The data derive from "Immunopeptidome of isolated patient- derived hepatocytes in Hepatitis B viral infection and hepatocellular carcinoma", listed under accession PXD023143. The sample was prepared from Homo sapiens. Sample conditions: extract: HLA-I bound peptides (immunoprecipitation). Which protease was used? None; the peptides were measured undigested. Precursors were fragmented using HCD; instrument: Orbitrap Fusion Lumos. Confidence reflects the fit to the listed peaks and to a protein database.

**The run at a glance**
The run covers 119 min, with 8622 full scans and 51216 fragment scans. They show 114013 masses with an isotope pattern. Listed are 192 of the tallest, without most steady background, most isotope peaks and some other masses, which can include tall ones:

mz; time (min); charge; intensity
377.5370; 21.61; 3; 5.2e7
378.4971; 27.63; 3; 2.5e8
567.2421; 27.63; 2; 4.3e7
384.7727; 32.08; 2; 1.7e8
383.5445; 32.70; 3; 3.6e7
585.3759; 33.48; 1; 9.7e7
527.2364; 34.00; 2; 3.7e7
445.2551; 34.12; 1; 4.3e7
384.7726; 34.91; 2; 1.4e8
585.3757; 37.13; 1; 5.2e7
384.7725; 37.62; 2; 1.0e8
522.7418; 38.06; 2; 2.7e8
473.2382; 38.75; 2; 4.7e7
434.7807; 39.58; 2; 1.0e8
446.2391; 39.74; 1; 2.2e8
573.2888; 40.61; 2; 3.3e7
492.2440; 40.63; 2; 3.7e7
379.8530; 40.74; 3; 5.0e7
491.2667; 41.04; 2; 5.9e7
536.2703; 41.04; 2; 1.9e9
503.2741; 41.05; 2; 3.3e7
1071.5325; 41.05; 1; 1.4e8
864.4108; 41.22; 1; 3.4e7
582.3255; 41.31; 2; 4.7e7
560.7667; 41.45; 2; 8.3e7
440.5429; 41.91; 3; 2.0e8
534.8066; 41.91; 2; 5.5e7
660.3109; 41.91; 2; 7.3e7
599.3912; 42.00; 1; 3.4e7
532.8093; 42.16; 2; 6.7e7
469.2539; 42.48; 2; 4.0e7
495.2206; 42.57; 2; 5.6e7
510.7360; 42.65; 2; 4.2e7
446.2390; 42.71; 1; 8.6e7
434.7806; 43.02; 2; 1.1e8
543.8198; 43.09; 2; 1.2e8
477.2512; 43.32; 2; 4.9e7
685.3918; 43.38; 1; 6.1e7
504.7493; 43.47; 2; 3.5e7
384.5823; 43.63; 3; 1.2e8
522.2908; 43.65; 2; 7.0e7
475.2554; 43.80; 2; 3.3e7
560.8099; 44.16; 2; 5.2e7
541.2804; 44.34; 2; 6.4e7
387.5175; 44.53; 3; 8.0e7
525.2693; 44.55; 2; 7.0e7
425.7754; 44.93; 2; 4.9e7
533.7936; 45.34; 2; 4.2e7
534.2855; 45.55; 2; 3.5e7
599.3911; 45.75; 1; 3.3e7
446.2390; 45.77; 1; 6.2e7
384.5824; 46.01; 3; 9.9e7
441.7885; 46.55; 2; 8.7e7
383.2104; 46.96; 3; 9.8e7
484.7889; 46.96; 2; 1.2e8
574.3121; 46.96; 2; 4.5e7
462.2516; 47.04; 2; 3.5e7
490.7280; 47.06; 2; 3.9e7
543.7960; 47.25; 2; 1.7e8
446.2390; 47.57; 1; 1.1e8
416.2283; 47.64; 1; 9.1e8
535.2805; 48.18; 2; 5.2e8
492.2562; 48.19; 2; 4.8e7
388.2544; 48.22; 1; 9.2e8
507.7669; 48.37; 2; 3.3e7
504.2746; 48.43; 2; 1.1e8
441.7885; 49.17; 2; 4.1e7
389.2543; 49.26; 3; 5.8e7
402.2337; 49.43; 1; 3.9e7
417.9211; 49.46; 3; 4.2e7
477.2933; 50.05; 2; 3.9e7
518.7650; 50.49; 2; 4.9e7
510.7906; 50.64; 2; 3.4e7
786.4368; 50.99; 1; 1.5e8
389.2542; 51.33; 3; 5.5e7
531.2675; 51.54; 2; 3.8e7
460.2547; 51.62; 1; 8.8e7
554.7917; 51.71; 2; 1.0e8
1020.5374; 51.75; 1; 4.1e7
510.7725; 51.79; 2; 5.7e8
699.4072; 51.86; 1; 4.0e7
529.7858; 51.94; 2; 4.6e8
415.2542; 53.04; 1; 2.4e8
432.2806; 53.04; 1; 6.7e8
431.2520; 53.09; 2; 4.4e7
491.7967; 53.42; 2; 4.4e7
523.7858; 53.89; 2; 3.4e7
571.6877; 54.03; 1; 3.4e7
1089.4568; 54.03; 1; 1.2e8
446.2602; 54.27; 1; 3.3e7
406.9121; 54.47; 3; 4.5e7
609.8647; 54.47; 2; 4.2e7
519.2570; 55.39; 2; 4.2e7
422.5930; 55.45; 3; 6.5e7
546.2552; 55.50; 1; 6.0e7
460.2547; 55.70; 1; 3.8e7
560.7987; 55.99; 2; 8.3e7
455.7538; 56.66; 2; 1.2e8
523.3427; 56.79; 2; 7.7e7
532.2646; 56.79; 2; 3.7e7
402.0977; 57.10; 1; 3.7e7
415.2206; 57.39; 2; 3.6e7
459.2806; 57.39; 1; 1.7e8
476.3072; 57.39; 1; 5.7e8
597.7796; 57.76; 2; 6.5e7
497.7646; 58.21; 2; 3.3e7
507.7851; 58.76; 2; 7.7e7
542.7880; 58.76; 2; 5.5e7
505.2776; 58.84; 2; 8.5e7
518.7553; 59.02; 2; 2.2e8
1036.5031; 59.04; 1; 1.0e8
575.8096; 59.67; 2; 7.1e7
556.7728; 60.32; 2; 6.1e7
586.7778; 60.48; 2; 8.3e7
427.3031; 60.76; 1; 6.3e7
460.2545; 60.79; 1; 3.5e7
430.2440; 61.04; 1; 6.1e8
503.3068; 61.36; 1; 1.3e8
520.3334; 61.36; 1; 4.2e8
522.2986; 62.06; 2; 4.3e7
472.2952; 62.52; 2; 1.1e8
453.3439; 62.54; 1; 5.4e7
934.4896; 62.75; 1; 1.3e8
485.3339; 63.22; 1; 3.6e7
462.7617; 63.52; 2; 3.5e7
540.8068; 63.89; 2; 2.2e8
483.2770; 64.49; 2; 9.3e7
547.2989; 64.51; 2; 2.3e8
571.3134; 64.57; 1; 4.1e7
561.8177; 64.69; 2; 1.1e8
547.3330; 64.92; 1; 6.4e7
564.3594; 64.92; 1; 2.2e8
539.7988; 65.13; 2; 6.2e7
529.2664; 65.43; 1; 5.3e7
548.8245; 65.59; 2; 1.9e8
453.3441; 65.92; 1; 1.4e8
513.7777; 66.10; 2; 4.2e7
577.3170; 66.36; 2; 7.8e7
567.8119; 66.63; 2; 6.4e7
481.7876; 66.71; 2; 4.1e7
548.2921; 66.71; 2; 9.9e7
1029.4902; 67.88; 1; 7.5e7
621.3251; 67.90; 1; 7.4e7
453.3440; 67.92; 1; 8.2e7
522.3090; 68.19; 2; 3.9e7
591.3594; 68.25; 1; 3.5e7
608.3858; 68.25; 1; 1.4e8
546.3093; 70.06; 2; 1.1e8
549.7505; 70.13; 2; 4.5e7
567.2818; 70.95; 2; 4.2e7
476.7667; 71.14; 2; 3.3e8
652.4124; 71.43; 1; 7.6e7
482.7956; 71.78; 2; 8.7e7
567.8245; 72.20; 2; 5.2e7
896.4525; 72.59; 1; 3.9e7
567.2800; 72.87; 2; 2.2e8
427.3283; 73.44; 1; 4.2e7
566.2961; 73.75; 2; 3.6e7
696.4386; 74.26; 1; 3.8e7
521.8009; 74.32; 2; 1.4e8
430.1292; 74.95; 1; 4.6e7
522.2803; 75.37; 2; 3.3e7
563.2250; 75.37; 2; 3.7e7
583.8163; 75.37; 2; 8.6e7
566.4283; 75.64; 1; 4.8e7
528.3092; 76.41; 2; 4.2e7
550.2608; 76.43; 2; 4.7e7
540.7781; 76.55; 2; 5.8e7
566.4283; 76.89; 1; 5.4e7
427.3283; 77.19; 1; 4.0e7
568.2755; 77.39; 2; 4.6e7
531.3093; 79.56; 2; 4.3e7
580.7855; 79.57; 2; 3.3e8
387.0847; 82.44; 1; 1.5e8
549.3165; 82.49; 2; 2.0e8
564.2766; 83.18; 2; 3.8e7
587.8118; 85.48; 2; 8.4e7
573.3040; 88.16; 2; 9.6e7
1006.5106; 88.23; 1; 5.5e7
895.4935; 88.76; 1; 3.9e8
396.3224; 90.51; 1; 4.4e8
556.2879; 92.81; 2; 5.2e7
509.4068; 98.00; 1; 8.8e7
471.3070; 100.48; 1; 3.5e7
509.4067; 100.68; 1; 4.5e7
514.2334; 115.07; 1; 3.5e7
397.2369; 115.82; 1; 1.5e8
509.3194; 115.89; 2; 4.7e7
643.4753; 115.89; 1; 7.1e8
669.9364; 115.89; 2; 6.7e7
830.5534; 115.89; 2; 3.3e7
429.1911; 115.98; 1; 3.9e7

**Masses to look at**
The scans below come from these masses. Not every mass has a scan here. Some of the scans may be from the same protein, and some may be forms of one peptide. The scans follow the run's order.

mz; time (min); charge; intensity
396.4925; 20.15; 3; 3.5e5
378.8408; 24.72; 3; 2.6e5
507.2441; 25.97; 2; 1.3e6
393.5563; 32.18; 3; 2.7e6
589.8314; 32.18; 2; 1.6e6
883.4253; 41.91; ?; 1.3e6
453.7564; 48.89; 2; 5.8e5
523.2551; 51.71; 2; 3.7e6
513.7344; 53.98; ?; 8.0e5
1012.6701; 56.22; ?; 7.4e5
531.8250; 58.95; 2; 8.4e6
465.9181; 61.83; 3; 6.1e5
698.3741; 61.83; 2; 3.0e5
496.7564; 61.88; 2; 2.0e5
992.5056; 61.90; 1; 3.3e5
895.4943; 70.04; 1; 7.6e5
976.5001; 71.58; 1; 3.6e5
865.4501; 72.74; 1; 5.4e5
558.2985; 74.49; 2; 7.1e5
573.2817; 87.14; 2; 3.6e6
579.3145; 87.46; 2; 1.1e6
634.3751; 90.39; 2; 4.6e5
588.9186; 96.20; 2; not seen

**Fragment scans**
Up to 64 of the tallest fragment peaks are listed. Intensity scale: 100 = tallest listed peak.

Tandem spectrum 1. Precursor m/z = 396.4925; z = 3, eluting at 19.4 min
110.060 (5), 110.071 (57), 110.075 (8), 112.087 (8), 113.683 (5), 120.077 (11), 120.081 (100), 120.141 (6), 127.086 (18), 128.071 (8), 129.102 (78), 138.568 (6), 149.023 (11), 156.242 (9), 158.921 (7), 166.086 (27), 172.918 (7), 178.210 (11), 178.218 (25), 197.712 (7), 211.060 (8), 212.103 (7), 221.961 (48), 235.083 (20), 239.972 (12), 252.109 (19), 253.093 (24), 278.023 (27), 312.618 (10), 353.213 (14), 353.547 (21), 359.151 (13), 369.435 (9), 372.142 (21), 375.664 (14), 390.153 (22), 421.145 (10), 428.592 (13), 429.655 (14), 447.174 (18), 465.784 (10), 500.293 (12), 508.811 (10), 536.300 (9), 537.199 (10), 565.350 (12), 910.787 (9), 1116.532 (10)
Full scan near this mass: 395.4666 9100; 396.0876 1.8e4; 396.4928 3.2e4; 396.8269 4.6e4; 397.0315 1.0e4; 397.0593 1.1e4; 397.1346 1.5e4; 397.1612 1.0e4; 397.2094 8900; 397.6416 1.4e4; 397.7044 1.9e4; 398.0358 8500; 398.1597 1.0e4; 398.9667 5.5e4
Peptide candidates: unknown

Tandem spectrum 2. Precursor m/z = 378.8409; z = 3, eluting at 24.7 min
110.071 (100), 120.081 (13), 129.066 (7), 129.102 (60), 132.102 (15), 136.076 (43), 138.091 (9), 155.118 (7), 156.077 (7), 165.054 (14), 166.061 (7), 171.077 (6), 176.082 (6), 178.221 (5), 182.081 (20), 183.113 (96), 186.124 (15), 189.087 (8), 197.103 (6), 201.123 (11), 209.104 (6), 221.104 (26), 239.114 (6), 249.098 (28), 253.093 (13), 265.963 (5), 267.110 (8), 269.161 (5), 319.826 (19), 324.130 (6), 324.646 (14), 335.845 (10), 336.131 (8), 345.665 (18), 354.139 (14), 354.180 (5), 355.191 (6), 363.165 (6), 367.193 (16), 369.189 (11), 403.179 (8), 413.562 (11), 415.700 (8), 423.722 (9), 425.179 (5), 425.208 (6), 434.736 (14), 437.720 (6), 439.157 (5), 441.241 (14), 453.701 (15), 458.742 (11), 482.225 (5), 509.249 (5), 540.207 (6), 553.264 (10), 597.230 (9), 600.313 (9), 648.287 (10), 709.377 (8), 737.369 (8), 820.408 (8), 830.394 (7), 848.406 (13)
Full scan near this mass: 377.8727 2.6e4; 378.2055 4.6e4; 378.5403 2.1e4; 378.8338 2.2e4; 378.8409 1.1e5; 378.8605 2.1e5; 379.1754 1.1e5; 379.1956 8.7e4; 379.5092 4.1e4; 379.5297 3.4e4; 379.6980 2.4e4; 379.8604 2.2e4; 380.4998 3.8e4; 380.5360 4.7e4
Peptide candidates:
- EVTDHADGKY (confidence 0.99)
Fragment ions: [(110.07, "imm. H"), (136.08, "imm. Y"), (182.08, "y1"), (201.12, "a2"), (324.13, "internal DHA"), (336.13, "internal TDH-H2O"), (345.67, "y6 2+"), (354.14, "internal TDH"), (403.18, "y7 2+"), (425.18, "internal TDHA"), (439.16, "internal DHAD"), (453.70, "y8 2+"), (482.23, "y4"), (553.26, "y5")]

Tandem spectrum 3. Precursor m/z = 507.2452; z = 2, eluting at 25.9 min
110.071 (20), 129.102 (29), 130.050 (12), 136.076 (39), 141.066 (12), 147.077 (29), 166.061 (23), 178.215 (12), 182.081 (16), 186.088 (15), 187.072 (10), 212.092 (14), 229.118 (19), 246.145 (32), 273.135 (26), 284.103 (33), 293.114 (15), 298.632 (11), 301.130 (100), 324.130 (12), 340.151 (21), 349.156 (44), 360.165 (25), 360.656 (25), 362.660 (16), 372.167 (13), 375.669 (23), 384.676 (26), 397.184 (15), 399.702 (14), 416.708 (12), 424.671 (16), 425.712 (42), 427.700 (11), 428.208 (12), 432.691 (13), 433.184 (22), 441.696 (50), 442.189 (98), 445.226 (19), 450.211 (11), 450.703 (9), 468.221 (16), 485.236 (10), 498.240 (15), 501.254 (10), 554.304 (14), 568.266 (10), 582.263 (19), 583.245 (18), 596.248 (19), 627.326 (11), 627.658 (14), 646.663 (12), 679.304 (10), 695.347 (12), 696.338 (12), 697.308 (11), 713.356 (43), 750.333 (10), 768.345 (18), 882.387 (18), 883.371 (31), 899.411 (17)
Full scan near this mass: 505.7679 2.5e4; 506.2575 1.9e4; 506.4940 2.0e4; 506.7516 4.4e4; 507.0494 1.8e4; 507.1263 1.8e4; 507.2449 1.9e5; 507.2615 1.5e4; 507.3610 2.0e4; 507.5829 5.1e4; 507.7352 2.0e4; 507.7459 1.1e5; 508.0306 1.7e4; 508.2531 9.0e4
Peptide candidates:
- YHASHTANL (confidence 0.99)
Fragment ions: [(110.07, "imm. H"), (136.08, "imm. Y"), (186.09, "internal AN"), (229.12, "y2-NH3"), (246.15, "y2"), (273.14, "a2"), (298.63, "b5 2+"), (301.13, "b2"), (340.15, "b6-H2O 2+"), (349.16, "b6 2+"), (372.17, "b3"), (375.67, "b7-H2O 2+"), (384.68, "b7 2+"), (397.18, "internal ASHT"), (416.71, "y8-H2O 2+"), (425.71, "y8 2+"), (432.69, "b8-H2O 2+"), (433.18, "b8-NH3 2+"), (441.70, "b8 2+"), (498.24, "prec-H2O 2+"), (695.35, "y7-H2O"), (696.34, "y7-NH3"), (697.31, "b6"), (713.36, "y7"), (750.33, "b7-H2O"), (768.35, "b7"), (882.39, "b8")]

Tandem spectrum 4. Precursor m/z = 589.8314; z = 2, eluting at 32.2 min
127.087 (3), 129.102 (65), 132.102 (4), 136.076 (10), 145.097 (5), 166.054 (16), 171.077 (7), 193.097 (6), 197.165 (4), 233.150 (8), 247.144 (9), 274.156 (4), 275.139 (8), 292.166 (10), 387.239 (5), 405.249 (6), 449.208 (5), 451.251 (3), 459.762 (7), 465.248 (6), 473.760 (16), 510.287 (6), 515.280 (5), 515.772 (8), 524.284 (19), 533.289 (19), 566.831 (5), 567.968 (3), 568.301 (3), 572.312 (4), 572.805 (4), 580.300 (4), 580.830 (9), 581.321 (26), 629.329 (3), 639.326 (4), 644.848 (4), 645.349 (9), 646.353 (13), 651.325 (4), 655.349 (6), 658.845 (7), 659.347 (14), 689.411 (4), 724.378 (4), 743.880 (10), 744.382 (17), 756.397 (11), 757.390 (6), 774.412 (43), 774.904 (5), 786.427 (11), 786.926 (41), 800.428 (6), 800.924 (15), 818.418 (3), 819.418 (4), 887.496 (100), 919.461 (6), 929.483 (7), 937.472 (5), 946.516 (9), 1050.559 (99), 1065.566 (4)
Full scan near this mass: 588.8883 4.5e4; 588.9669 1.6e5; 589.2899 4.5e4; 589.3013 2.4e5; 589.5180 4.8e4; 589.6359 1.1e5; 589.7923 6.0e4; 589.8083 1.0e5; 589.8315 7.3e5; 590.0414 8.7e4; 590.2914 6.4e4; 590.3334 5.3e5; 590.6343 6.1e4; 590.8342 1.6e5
Peptide candidates:
- KYIQRQETI (confidence 0.99)
Fragment ions: [(132.10, "y1"), (136.08, "imm. Y"), (233.15, "y2"), (274.16, "b2-H2O"), (275.14, "b2-NH3"), (292.17, "b2"), (387.24, "b3-H2O"), (405.25, "b3"), (465.25, "b7-NH3 2+"), (473.76, "b7 2+"), (515.28, "b8-H2O 2+"), (515.77, "b8-NH3 2+"), (524.28, "b8 2+"), (580.83, "prec-H2O 2+"), (581.32, "prec-NH3 2+"), (629.33, "y5-NH3"), (646.35, "y5"), (689.41, "b5"), (756.40, "y6-H2O"), (757.39, "y6-NH3"), (774.41, "y6"), (887.50, "y7"), (929.48, "b7-NH3"), (946.52, "b7"), (1050.56, "y8")]

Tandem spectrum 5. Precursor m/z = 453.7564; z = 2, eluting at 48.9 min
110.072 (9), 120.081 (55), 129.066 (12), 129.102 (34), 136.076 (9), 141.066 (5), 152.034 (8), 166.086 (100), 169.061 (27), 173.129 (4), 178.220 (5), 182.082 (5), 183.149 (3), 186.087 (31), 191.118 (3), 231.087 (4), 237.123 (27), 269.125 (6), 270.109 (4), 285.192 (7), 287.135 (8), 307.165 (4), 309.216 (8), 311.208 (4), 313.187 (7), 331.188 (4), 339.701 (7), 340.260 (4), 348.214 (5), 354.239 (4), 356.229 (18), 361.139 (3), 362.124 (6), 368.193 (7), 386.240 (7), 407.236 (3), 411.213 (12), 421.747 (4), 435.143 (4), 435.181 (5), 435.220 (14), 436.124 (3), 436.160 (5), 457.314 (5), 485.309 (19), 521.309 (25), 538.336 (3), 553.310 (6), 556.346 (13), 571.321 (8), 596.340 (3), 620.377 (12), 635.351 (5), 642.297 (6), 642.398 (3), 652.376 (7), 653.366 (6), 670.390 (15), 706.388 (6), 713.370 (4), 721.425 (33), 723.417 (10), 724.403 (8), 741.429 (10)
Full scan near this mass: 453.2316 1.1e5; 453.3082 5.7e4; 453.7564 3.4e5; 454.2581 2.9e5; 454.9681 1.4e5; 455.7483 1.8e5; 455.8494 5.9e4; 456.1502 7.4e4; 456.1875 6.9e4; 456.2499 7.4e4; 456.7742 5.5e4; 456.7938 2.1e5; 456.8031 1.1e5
Peptide candidates:
- GQTVKGVAF (confidence 0.99)
Fragment ions: [(120.08, "imm. F"), (166.09, "y1"), (169.06, "b2-NH3"), (186.09, "b2"), (237.12, "y2"), (269.13, "b3-H2O"), (270.11, "b3-NH3"), (285.19, "internal VKG"), (287.14, "b3"), (356.23, "internal KGVA"), (368.19, "b4-H2O"), (386.24, "internal TVKG"), (521.31, "y5"), (553.31, "b6-H2O"), (571.32, "b6"), (620.38, "y6"), (642.40, "a7"), (652.38, "b7-H2O"), (653.37, "b7-NH3"), (670.39, "b7"), (721.43, "y7"), (723.42, "b8-H2O"), (724.40, "b8-NH3"), (741.43, "b8")]

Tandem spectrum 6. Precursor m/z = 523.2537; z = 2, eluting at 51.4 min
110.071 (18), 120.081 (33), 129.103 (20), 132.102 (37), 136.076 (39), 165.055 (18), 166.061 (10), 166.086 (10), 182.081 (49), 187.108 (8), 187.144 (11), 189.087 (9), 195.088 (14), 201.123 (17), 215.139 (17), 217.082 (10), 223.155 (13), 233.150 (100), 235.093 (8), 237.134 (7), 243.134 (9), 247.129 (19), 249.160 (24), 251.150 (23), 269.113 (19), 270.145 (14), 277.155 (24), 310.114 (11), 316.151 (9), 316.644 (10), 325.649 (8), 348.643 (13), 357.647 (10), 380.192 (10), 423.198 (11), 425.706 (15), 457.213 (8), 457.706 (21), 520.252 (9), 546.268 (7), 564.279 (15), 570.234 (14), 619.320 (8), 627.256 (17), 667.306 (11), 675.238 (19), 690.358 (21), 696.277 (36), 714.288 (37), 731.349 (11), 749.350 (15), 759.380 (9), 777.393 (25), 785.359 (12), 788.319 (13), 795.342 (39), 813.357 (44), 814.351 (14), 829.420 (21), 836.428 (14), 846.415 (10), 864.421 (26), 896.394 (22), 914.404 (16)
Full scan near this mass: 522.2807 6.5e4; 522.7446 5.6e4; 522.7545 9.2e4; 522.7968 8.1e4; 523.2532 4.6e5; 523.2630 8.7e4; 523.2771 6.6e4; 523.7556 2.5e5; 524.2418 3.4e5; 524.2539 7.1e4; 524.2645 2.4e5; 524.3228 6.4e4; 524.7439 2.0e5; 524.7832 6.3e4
Peptide candidates:
- GHDLM[Oxidation]GSVTL (confidence 0.99)
Fragment ions: [(110.07, "imm. H"), (132.10, "y1"), (195.09, "b2"), (215.14, "y2-H2O"), (233.15, "y2"), (310.11, "b3"), (348.64, "b7-H2O 2+"), (357.65, "b7 2+"), (423.20, "b4"), (457.71, "b9 2+"), (570.23, "b5"), (627.26, "b6"), (696.28, "b7-H2O"), (714.29, "b7"), (785.36, "a8"), (795.34, "b8-H2O"), (813.36, "b8"), (896.39, "b9-H2O"), (914.40, "b9")]

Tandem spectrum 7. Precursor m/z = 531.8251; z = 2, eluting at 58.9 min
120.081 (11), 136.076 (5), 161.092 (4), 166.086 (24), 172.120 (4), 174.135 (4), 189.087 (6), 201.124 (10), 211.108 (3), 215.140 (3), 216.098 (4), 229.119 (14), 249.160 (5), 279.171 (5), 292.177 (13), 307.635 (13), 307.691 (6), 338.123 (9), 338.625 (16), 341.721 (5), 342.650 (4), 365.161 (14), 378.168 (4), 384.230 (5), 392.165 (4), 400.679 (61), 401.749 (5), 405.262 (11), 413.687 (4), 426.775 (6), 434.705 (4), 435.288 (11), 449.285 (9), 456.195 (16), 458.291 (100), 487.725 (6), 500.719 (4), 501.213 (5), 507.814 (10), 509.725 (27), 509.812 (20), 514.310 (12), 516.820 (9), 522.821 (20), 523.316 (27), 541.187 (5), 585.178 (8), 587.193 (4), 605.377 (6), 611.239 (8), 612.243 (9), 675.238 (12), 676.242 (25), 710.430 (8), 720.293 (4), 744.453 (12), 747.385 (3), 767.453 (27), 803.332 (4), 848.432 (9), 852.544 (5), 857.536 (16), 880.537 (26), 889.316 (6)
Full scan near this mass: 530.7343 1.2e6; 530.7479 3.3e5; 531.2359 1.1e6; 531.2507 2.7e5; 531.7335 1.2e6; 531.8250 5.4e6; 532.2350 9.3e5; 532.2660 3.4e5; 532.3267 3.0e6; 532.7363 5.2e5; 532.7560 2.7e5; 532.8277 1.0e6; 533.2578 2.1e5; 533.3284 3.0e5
Peptide candidates:
- STIRRIGLF (confidence 0.95)
Fragment ions: [(120.08, "imm. F"), (161.09, "a2"), (166.09, "y1"), (189.09, "b2"), (279.17, "y2"), (307.69, "b5 2+"), (384.23, "b7-NH3 2+"), (522.82, "prec-H2O 2+"), (523.32, "prec-NH3 2+"), (605.38, "y5"), (710.43, "b6-NH3"), (744.45, "y6-NH3"), (767.45, "b7-NH3"), (857.54, "y7-NH3"), (880.54, "b8-NH3")]

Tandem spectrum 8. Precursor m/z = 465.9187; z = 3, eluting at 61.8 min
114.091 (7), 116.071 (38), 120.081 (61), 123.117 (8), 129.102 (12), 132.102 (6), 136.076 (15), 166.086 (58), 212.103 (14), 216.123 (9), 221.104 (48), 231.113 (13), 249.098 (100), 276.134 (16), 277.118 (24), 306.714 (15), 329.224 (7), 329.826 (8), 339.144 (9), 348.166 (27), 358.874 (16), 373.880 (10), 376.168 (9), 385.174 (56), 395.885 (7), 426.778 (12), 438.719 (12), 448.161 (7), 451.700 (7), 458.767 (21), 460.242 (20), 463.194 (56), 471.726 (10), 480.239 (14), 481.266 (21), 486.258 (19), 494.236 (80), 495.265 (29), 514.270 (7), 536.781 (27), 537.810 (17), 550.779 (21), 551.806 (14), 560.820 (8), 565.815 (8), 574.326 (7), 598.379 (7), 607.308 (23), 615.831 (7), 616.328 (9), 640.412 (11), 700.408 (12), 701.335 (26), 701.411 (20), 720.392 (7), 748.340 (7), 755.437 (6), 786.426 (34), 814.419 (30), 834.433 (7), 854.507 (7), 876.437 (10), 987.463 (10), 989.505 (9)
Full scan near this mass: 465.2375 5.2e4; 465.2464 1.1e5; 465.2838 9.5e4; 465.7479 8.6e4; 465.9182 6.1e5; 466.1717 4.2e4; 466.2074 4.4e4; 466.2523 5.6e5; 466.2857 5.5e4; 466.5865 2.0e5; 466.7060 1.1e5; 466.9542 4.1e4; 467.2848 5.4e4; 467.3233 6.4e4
Peptide candidates:
- [Gln->pyro-Glu]-QHVDERKLIQF (confidence 0.99)
Fragment ions: [(120.08, "imm. F"), (166.09, "y1"), (221.10, "a2"), (249.10, "b2"), (276.13, "y2-H2O"), (277.12, "y2-NH3"), (348.17, "b3"), (438.72, "b7 2+"), (458.77, "y7-NH3 2+"), (460.24, "prec-NH3 3+"), (463.19, "b4"), (486.26, "b8-H2O 2+"), (495.27, "b8 2+"), (551.81, "b9 2+"), (565.82, "y9-NH3 2+"), (574.33, "y9 2+"), (607.31, "b10-NH3 2+"), (615.83, "b10 2+"), (616.33, "b10 2+ isotope"), (748.34, "b6"), (876.44, "b7"), (989.51, "b8")]

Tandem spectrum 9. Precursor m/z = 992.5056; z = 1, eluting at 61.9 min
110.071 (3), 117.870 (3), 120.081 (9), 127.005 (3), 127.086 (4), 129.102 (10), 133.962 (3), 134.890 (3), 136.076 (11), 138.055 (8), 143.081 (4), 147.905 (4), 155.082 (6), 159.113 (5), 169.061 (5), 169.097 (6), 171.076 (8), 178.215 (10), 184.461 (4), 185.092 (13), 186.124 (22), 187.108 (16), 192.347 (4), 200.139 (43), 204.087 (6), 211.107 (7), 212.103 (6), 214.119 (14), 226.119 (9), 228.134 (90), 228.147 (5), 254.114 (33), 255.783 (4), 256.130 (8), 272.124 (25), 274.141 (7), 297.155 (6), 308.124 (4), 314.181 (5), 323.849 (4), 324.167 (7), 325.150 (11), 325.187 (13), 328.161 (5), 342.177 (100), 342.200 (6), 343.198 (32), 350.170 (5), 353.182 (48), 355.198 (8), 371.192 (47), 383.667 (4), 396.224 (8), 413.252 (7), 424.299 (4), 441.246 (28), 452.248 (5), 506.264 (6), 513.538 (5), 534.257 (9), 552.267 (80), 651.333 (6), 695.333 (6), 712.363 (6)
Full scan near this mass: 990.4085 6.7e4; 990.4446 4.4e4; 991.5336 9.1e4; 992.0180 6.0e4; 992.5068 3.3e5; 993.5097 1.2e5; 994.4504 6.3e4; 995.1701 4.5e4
Peptide candidates:
- NINVPSSVY (confidence 0.98)
Fragment ions: [(136.08, "imm. Y"), (159.11, "internal SV-CO"), (169.10, "internal SV-H2O"), (185.09, "internal PS"), (186.12, "internal NV-CO"), (187.11, "internal SV"), (200.14, "a2"), (214.12, "internal NV"), (228.13, "b2"), (254.11, "internal PSS-H2O"), (256.13, "internal SSV-H2O"), (272.12, "internal PSS"), (274.14, "internal SSV"), (314.18, "a3"), (342.18, "b3"), (350.17, "y3-H2O"), (371.19, "internal VPSS"), (413.25, "a4"), (441.25, "b4"), (534.26, "y5-H2O"), (552.27, "y5"), (651.33, "y6"), (695.33, "b7-NH3"), (712.36, "b7")]

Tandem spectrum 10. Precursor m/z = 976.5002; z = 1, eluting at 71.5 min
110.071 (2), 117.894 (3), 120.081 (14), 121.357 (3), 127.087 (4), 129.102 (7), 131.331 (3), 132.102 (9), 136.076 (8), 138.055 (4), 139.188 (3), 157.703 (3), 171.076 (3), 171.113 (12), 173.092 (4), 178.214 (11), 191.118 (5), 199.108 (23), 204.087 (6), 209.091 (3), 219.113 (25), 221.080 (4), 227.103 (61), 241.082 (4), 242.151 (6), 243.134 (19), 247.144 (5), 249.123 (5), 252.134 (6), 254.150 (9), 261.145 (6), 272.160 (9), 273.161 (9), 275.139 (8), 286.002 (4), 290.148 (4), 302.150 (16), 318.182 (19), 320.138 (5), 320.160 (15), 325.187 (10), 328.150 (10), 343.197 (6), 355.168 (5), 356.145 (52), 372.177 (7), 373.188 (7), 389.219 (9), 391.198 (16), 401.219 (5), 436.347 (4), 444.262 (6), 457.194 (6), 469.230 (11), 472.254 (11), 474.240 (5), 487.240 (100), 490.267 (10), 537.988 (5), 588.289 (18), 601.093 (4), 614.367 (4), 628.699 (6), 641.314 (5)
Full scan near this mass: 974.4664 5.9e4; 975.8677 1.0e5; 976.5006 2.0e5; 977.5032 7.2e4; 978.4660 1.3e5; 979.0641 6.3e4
Peptide candidates:
- FAVATPEEL (confidence 0.99)
Fragment ions: [(120.08, "imm. F"), (132.10, "y1"), (191.12, "a2"), (219.11, "b2"), (242.15, "internal AVA"), (243.13, "y2-H2O"), (254.15, "internal VAT-H2O"), (261.15, "y2"), (272.16, "internal VAT"), (318.18, "b3"), (328.15, "internal TPE"), (343.20, "internal AVAT"), (356.15, "internal PEE"), (372.18, "y3-H2O"), (389.22, "b4"), (457.19, "internal TPEE"), (469.23, "y4-H2O"), (472.25, "b5-H2O"), (487.24, "y4"), (490.27, "b5"), (588.29, "y5"), (641.31, "y6-H2O")]

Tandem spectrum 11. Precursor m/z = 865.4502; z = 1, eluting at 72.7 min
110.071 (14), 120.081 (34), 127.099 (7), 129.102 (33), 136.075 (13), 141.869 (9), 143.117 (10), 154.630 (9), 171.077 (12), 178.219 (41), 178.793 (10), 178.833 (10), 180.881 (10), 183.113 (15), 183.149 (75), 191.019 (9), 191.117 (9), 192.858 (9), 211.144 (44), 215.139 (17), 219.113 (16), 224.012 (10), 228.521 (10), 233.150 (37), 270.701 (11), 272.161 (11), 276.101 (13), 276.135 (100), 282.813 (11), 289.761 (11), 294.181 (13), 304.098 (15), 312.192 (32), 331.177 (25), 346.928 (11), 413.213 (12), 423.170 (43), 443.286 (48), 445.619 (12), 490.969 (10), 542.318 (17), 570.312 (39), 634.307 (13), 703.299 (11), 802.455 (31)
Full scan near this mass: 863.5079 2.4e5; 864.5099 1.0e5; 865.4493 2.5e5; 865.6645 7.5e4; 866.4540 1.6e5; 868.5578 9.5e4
Peptide candidates:
- FAGM[Oxidation]PITL (confidence 0.98)
Fragment ions: [(120.08, "imm. F"), (191.12, "a2"), (215.14, "y2-H2O"), (219.11, "b2"), (233.15, "y2"), (276.10, "internal AGM[Oxidation]"), (276.14, "b3"), (294.18, "internal PIT-H2O"), (312.19, "internal PIT"), (423.17, "b4"), (443.29, "y4")]

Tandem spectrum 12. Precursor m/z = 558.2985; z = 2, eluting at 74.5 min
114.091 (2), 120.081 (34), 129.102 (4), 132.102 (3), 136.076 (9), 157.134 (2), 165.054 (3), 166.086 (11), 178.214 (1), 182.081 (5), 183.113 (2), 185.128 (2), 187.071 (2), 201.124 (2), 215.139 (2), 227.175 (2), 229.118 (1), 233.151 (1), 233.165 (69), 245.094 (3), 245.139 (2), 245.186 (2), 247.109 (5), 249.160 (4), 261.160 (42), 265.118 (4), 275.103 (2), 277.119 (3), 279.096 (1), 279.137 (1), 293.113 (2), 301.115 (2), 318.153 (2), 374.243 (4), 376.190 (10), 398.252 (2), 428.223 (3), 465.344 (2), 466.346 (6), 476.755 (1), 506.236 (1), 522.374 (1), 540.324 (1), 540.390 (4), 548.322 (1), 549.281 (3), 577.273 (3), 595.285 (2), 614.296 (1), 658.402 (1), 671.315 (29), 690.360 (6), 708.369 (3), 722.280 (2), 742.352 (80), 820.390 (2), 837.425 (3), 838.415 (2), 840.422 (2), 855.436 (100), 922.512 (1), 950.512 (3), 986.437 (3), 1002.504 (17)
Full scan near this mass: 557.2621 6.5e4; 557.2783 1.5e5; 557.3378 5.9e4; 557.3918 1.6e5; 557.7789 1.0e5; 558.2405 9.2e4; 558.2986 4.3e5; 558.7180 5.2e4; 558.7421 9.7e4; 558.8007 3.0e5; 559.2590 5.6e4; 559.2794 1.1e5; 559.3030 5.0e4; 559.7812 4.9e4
Peptide candidates:
- LFIAGRYEF (confidence 0.99)
Fragment ions: [(120.08, "imm. F"), (136.08, "imm. Y"), (157.13, "internal IA-CO"), (166.09, "y1"), (185.13, "internal IA"), (233.17, "a2"), (261.16, "b2"), (265.12, "internal YE-CO"), (275.10, "internal YE-H2O"), (277.12, "y2-H2O"), (293.11, "internal YE"), (374.24, "b3"), (398.25, "internal IAGR"), (428.22, "y7 2+"), (506.24, "internal GRYE"), (614.30, "y4"), (658.40, "b6"), (671.32, "y5"), (742.35, "y6"), (837.43, "y7-H2O"), (838.42, "y7-NH3"), (855.44, "y7"), (922.51, "a8"), (950.51, "b8"), (1002.50, "y8")]

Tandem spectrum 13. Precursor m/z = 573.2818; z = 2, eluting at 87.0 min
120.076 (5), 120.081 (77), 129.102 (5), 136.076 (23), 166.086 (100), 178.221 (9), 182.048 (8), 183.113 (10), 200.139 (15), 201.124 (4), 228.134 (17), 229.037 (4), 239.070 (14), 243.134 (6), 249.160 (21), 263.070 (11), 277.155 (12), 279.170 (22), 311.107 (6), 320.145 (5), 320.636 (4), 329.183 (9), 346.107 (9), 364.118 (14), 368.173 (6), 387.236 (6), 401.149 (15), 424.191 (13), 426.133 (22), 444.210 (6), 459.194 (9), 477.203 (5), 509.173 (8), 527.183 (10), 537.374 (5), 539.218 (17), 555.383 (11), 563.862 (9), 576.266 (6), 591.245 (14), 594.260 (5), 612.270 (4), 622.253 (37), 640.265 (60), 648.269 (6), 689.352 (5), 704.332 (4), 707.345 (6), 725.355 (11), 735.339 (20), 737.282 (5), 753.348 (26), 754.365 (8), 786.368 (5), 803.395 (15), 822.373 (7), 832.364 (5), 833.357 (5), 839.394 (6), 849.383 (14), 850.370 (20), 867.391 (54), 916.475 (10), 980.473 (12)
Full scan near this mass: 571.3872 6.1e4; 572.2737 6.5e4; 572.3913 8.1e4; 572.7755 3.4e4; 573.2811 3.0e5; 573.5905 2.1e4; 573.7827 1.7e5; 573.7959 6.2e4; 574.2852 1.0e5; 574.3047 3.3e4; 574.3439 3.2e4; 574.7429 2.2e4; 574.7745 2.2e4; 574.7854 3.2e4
Peptide candidates:
- IYM[Oxidation]DTLNIF (confidence 0.99)
Fragment ions: [(120.08, "imm. F"), (136.08, "imm. Y"), (166.09, "y1"), (200.14, "internal LN-CO"), (228.13, "internal LN"), (249.16, "a2"), (263.07, "internal M[Oxidation]D"), (277.16, "b2"), (279.17, "y2"), (311.11, "internal YM[Oxidation]"), (329.18, "internal TLN"), (346.11, "internal M[Oxidation]DT-H2O"), (364.12, "internal M[Oxidation]DT"), (424.19, "b3"), (426.13, "internal YM[Oxidation]D"), (444.21, "internal DTLN"), (477.20, "internal M[Oxidation]DTL"), (527.18, "internal YM[Oxidation]DT"), (539.22, "b4"), (576.27, "b5-CH4SO"), (612.27, "a5"), (622.25, "b5-H2O"), (640.27, "b5"), (689.35, "b6-CH4SO"), (725.36, "a6"), (735.34, "b6-H2O"), (753.35, "b6"), (803.40, "b7-CH4SO"), (839.39, "a7"), (849.38, "b7-H2O"), (850.37, "b7-NH3"), (867.39, "b7"), (916.48, "b8-CH4SO"), (980.47, "b8")]

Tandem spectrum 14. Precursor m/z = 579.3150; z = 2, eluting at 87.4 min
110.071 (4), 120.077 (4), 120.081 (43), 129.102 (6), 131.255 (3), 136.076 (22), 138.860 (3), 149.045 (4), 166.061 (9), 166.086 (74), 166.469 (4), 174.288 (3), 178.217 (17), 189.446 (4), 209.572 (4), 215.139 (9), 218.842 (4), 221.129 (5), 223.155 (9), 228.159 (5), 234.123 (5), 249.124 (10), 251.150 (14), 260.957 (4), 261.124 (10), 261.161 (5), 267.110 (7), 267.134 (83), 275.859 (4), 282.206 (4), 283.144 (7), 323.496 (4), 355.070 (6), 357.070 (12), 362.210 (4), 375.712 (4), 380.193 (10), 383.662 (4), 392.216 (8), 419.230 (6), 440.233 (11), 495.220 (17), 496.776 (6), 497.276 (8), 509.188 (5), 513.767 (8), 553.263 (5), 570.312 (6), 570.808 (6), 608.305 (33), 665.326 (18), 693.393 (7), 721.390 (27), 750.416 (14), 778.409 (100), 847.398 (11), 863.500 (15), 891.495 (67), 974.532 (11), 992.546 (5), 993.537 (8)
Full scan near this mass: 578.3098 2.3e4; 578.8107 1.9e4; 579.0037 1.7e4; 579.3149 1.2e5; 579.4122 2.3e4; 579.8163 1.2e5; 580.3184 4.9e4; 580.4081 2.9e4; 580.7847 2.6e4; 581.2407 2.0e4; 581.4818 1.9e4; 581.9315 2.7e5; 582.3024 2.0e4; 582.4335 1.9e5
Peptide candidates:
- IHEDLLGLTF (confidence 0.99)
Fragment ions: [(110.07, "imm. H"), (120.08, "imm. F"), (166.09, "y1"), (215.14, "internal LT"), (223.16, "a2"), (249.12, "y2-H2O"), (251.15, "b2"), (267.11, "internal HE"), (267.13, "y2"), (362.21, "y3-H2O"), (380.19, "b3"), (419.23, "y4-H2O"), (495.22, "b4"), (496.78, "b9 2+"), (513.77, "y9-H2O 2+"), (570.31, "prec-H2O 2+"), (608.31, "b5"), (693.39, "a6"), (721.39, "b6"), (750.42, "a7"), (778.41, "b7"), (863.50, "a8"), (891.50, "b8"), (974.53, "b9-H2O"), (992.55, "b9")]

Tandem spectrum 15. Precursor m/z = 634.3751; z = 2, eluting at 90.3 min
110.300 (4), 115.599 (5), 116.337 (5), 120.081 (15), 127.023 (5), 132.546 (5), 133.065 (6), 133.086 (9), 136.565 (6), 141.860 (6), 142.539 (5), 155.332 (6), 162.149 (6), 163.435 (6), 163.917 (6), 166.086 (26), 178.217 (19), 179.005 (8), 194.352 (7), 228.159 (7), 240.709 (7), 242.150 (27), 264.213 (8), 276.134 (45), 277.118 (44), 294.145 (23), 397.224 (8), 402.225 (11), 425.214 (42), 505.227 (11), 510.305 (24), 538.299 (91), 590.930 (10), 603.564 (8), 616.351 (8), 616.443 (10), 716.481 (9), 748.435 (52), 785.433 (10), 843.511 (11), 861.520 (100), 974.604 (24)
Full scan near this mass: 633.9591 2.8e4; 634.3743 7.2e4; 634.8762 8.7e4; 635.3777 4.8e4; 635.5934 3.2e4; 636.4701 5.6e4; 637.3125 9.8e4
Peptide candidates:
- ISSHIPLIIQF (confidence 0.99)
Fragment ions: [(120.08, "imm. F"), (166.09, "y1"), (242.15, "internal IQ"), (276.13, "y2-H2O"), (277.12, "y2-NH3"), (294.15, "y2"), (425.21, "b4"), (510.31, "a5"), (538.30, "b5"), (748.44, "b7"), (843.51, "b8-H2O"), (861.52, "b8"), (974.60, "b9")]

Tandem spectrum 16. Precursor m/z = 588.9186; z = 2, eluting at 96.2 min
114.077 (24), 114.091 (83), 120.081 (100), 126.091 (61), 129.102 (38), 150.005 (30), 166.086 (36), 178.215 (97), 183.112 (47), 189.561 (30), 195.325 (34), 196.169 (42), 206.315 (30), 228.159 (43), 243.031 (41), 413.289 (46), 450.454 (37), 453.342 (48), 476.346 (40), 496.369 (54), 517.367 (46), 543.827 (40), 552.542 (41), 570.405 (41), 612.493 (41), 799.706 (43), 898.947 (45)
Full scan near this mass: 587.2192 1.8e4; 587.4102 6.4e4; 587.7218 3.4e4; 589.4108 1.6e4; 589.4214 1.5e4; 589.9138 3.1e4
Peptide candidates: no confident match

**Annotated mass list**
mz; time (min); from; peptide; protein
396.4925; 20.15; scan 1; not assigned; -
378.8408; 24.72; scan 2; EVTDHADGKY; GYS2
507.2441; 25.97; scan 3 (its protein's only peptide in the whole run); YHASHTANL; C1QC (rests on one peptide)
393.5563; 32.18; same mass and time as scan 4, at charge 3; KYIQRQETI; MX1
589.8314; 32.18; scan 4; KYIQRQETI; MX1
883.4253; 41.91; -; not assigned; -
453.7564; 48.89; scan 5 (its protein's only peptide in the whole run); GQTVKGVAF; MPDU1 (rests on one peptide)
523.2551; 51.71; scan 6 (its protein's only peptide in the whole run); GHDLM[Oxidation]GSVTL; NISCH (rests on one peptide)
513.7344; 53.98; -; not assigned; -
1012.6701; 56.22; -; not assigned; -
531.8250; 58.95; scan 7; STIRRIGLF; GYS2
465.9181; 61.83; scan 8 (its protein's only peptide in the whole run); [Gln->pyro-Glu]-QHVDERKLIQF; NPRL2 (rests on one peptide)
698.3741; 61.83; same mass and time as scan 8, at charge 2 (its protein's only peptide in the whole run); [Gln->pyro-Glu]-QHVDERKLIQF; NPRL2 (rests on one peptide)
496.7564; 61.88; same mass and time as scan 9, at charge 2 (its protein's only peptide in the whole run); NINVPSSVY; CCNY (rests on one peptide)
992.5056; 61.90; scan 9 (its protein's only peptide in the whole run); NINVPSSVY; CCNY (rests on one peptide)
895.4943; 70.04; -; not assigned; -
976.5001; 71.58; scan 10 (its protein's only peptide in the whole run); FAVATPEEL; AMFR (rests on one peptide)
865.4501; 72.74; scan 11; FAGM[Oxidation]PITL; SHC1
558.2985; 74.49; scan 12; LFIAGRYEF; GYS2
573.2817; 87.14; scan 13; IYM[Oxidation]DTLNIF; GHITM
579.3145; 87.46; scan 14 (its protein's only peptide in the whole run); IHEDLLGLTF; TRMT2A (rests on one peptide)
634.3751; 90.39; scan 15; ISSHIPLIIQF; MX1
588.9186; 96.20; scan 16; not assigned; -

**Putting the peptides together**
- Scans 2, 7 and 12: 3 peptides of Glycogen [starch] synthase, liver (GYS2, P54840). These scans cover residues 165-174, 326-334 and 458-466 of its 703 residues.
- Scans 4 and 15: 2 peptides of Interferon-induced GTP-binding protein Mx1 (MX1, P20591). These scans cover residues 204-212 and 592-602 of its 662 residues.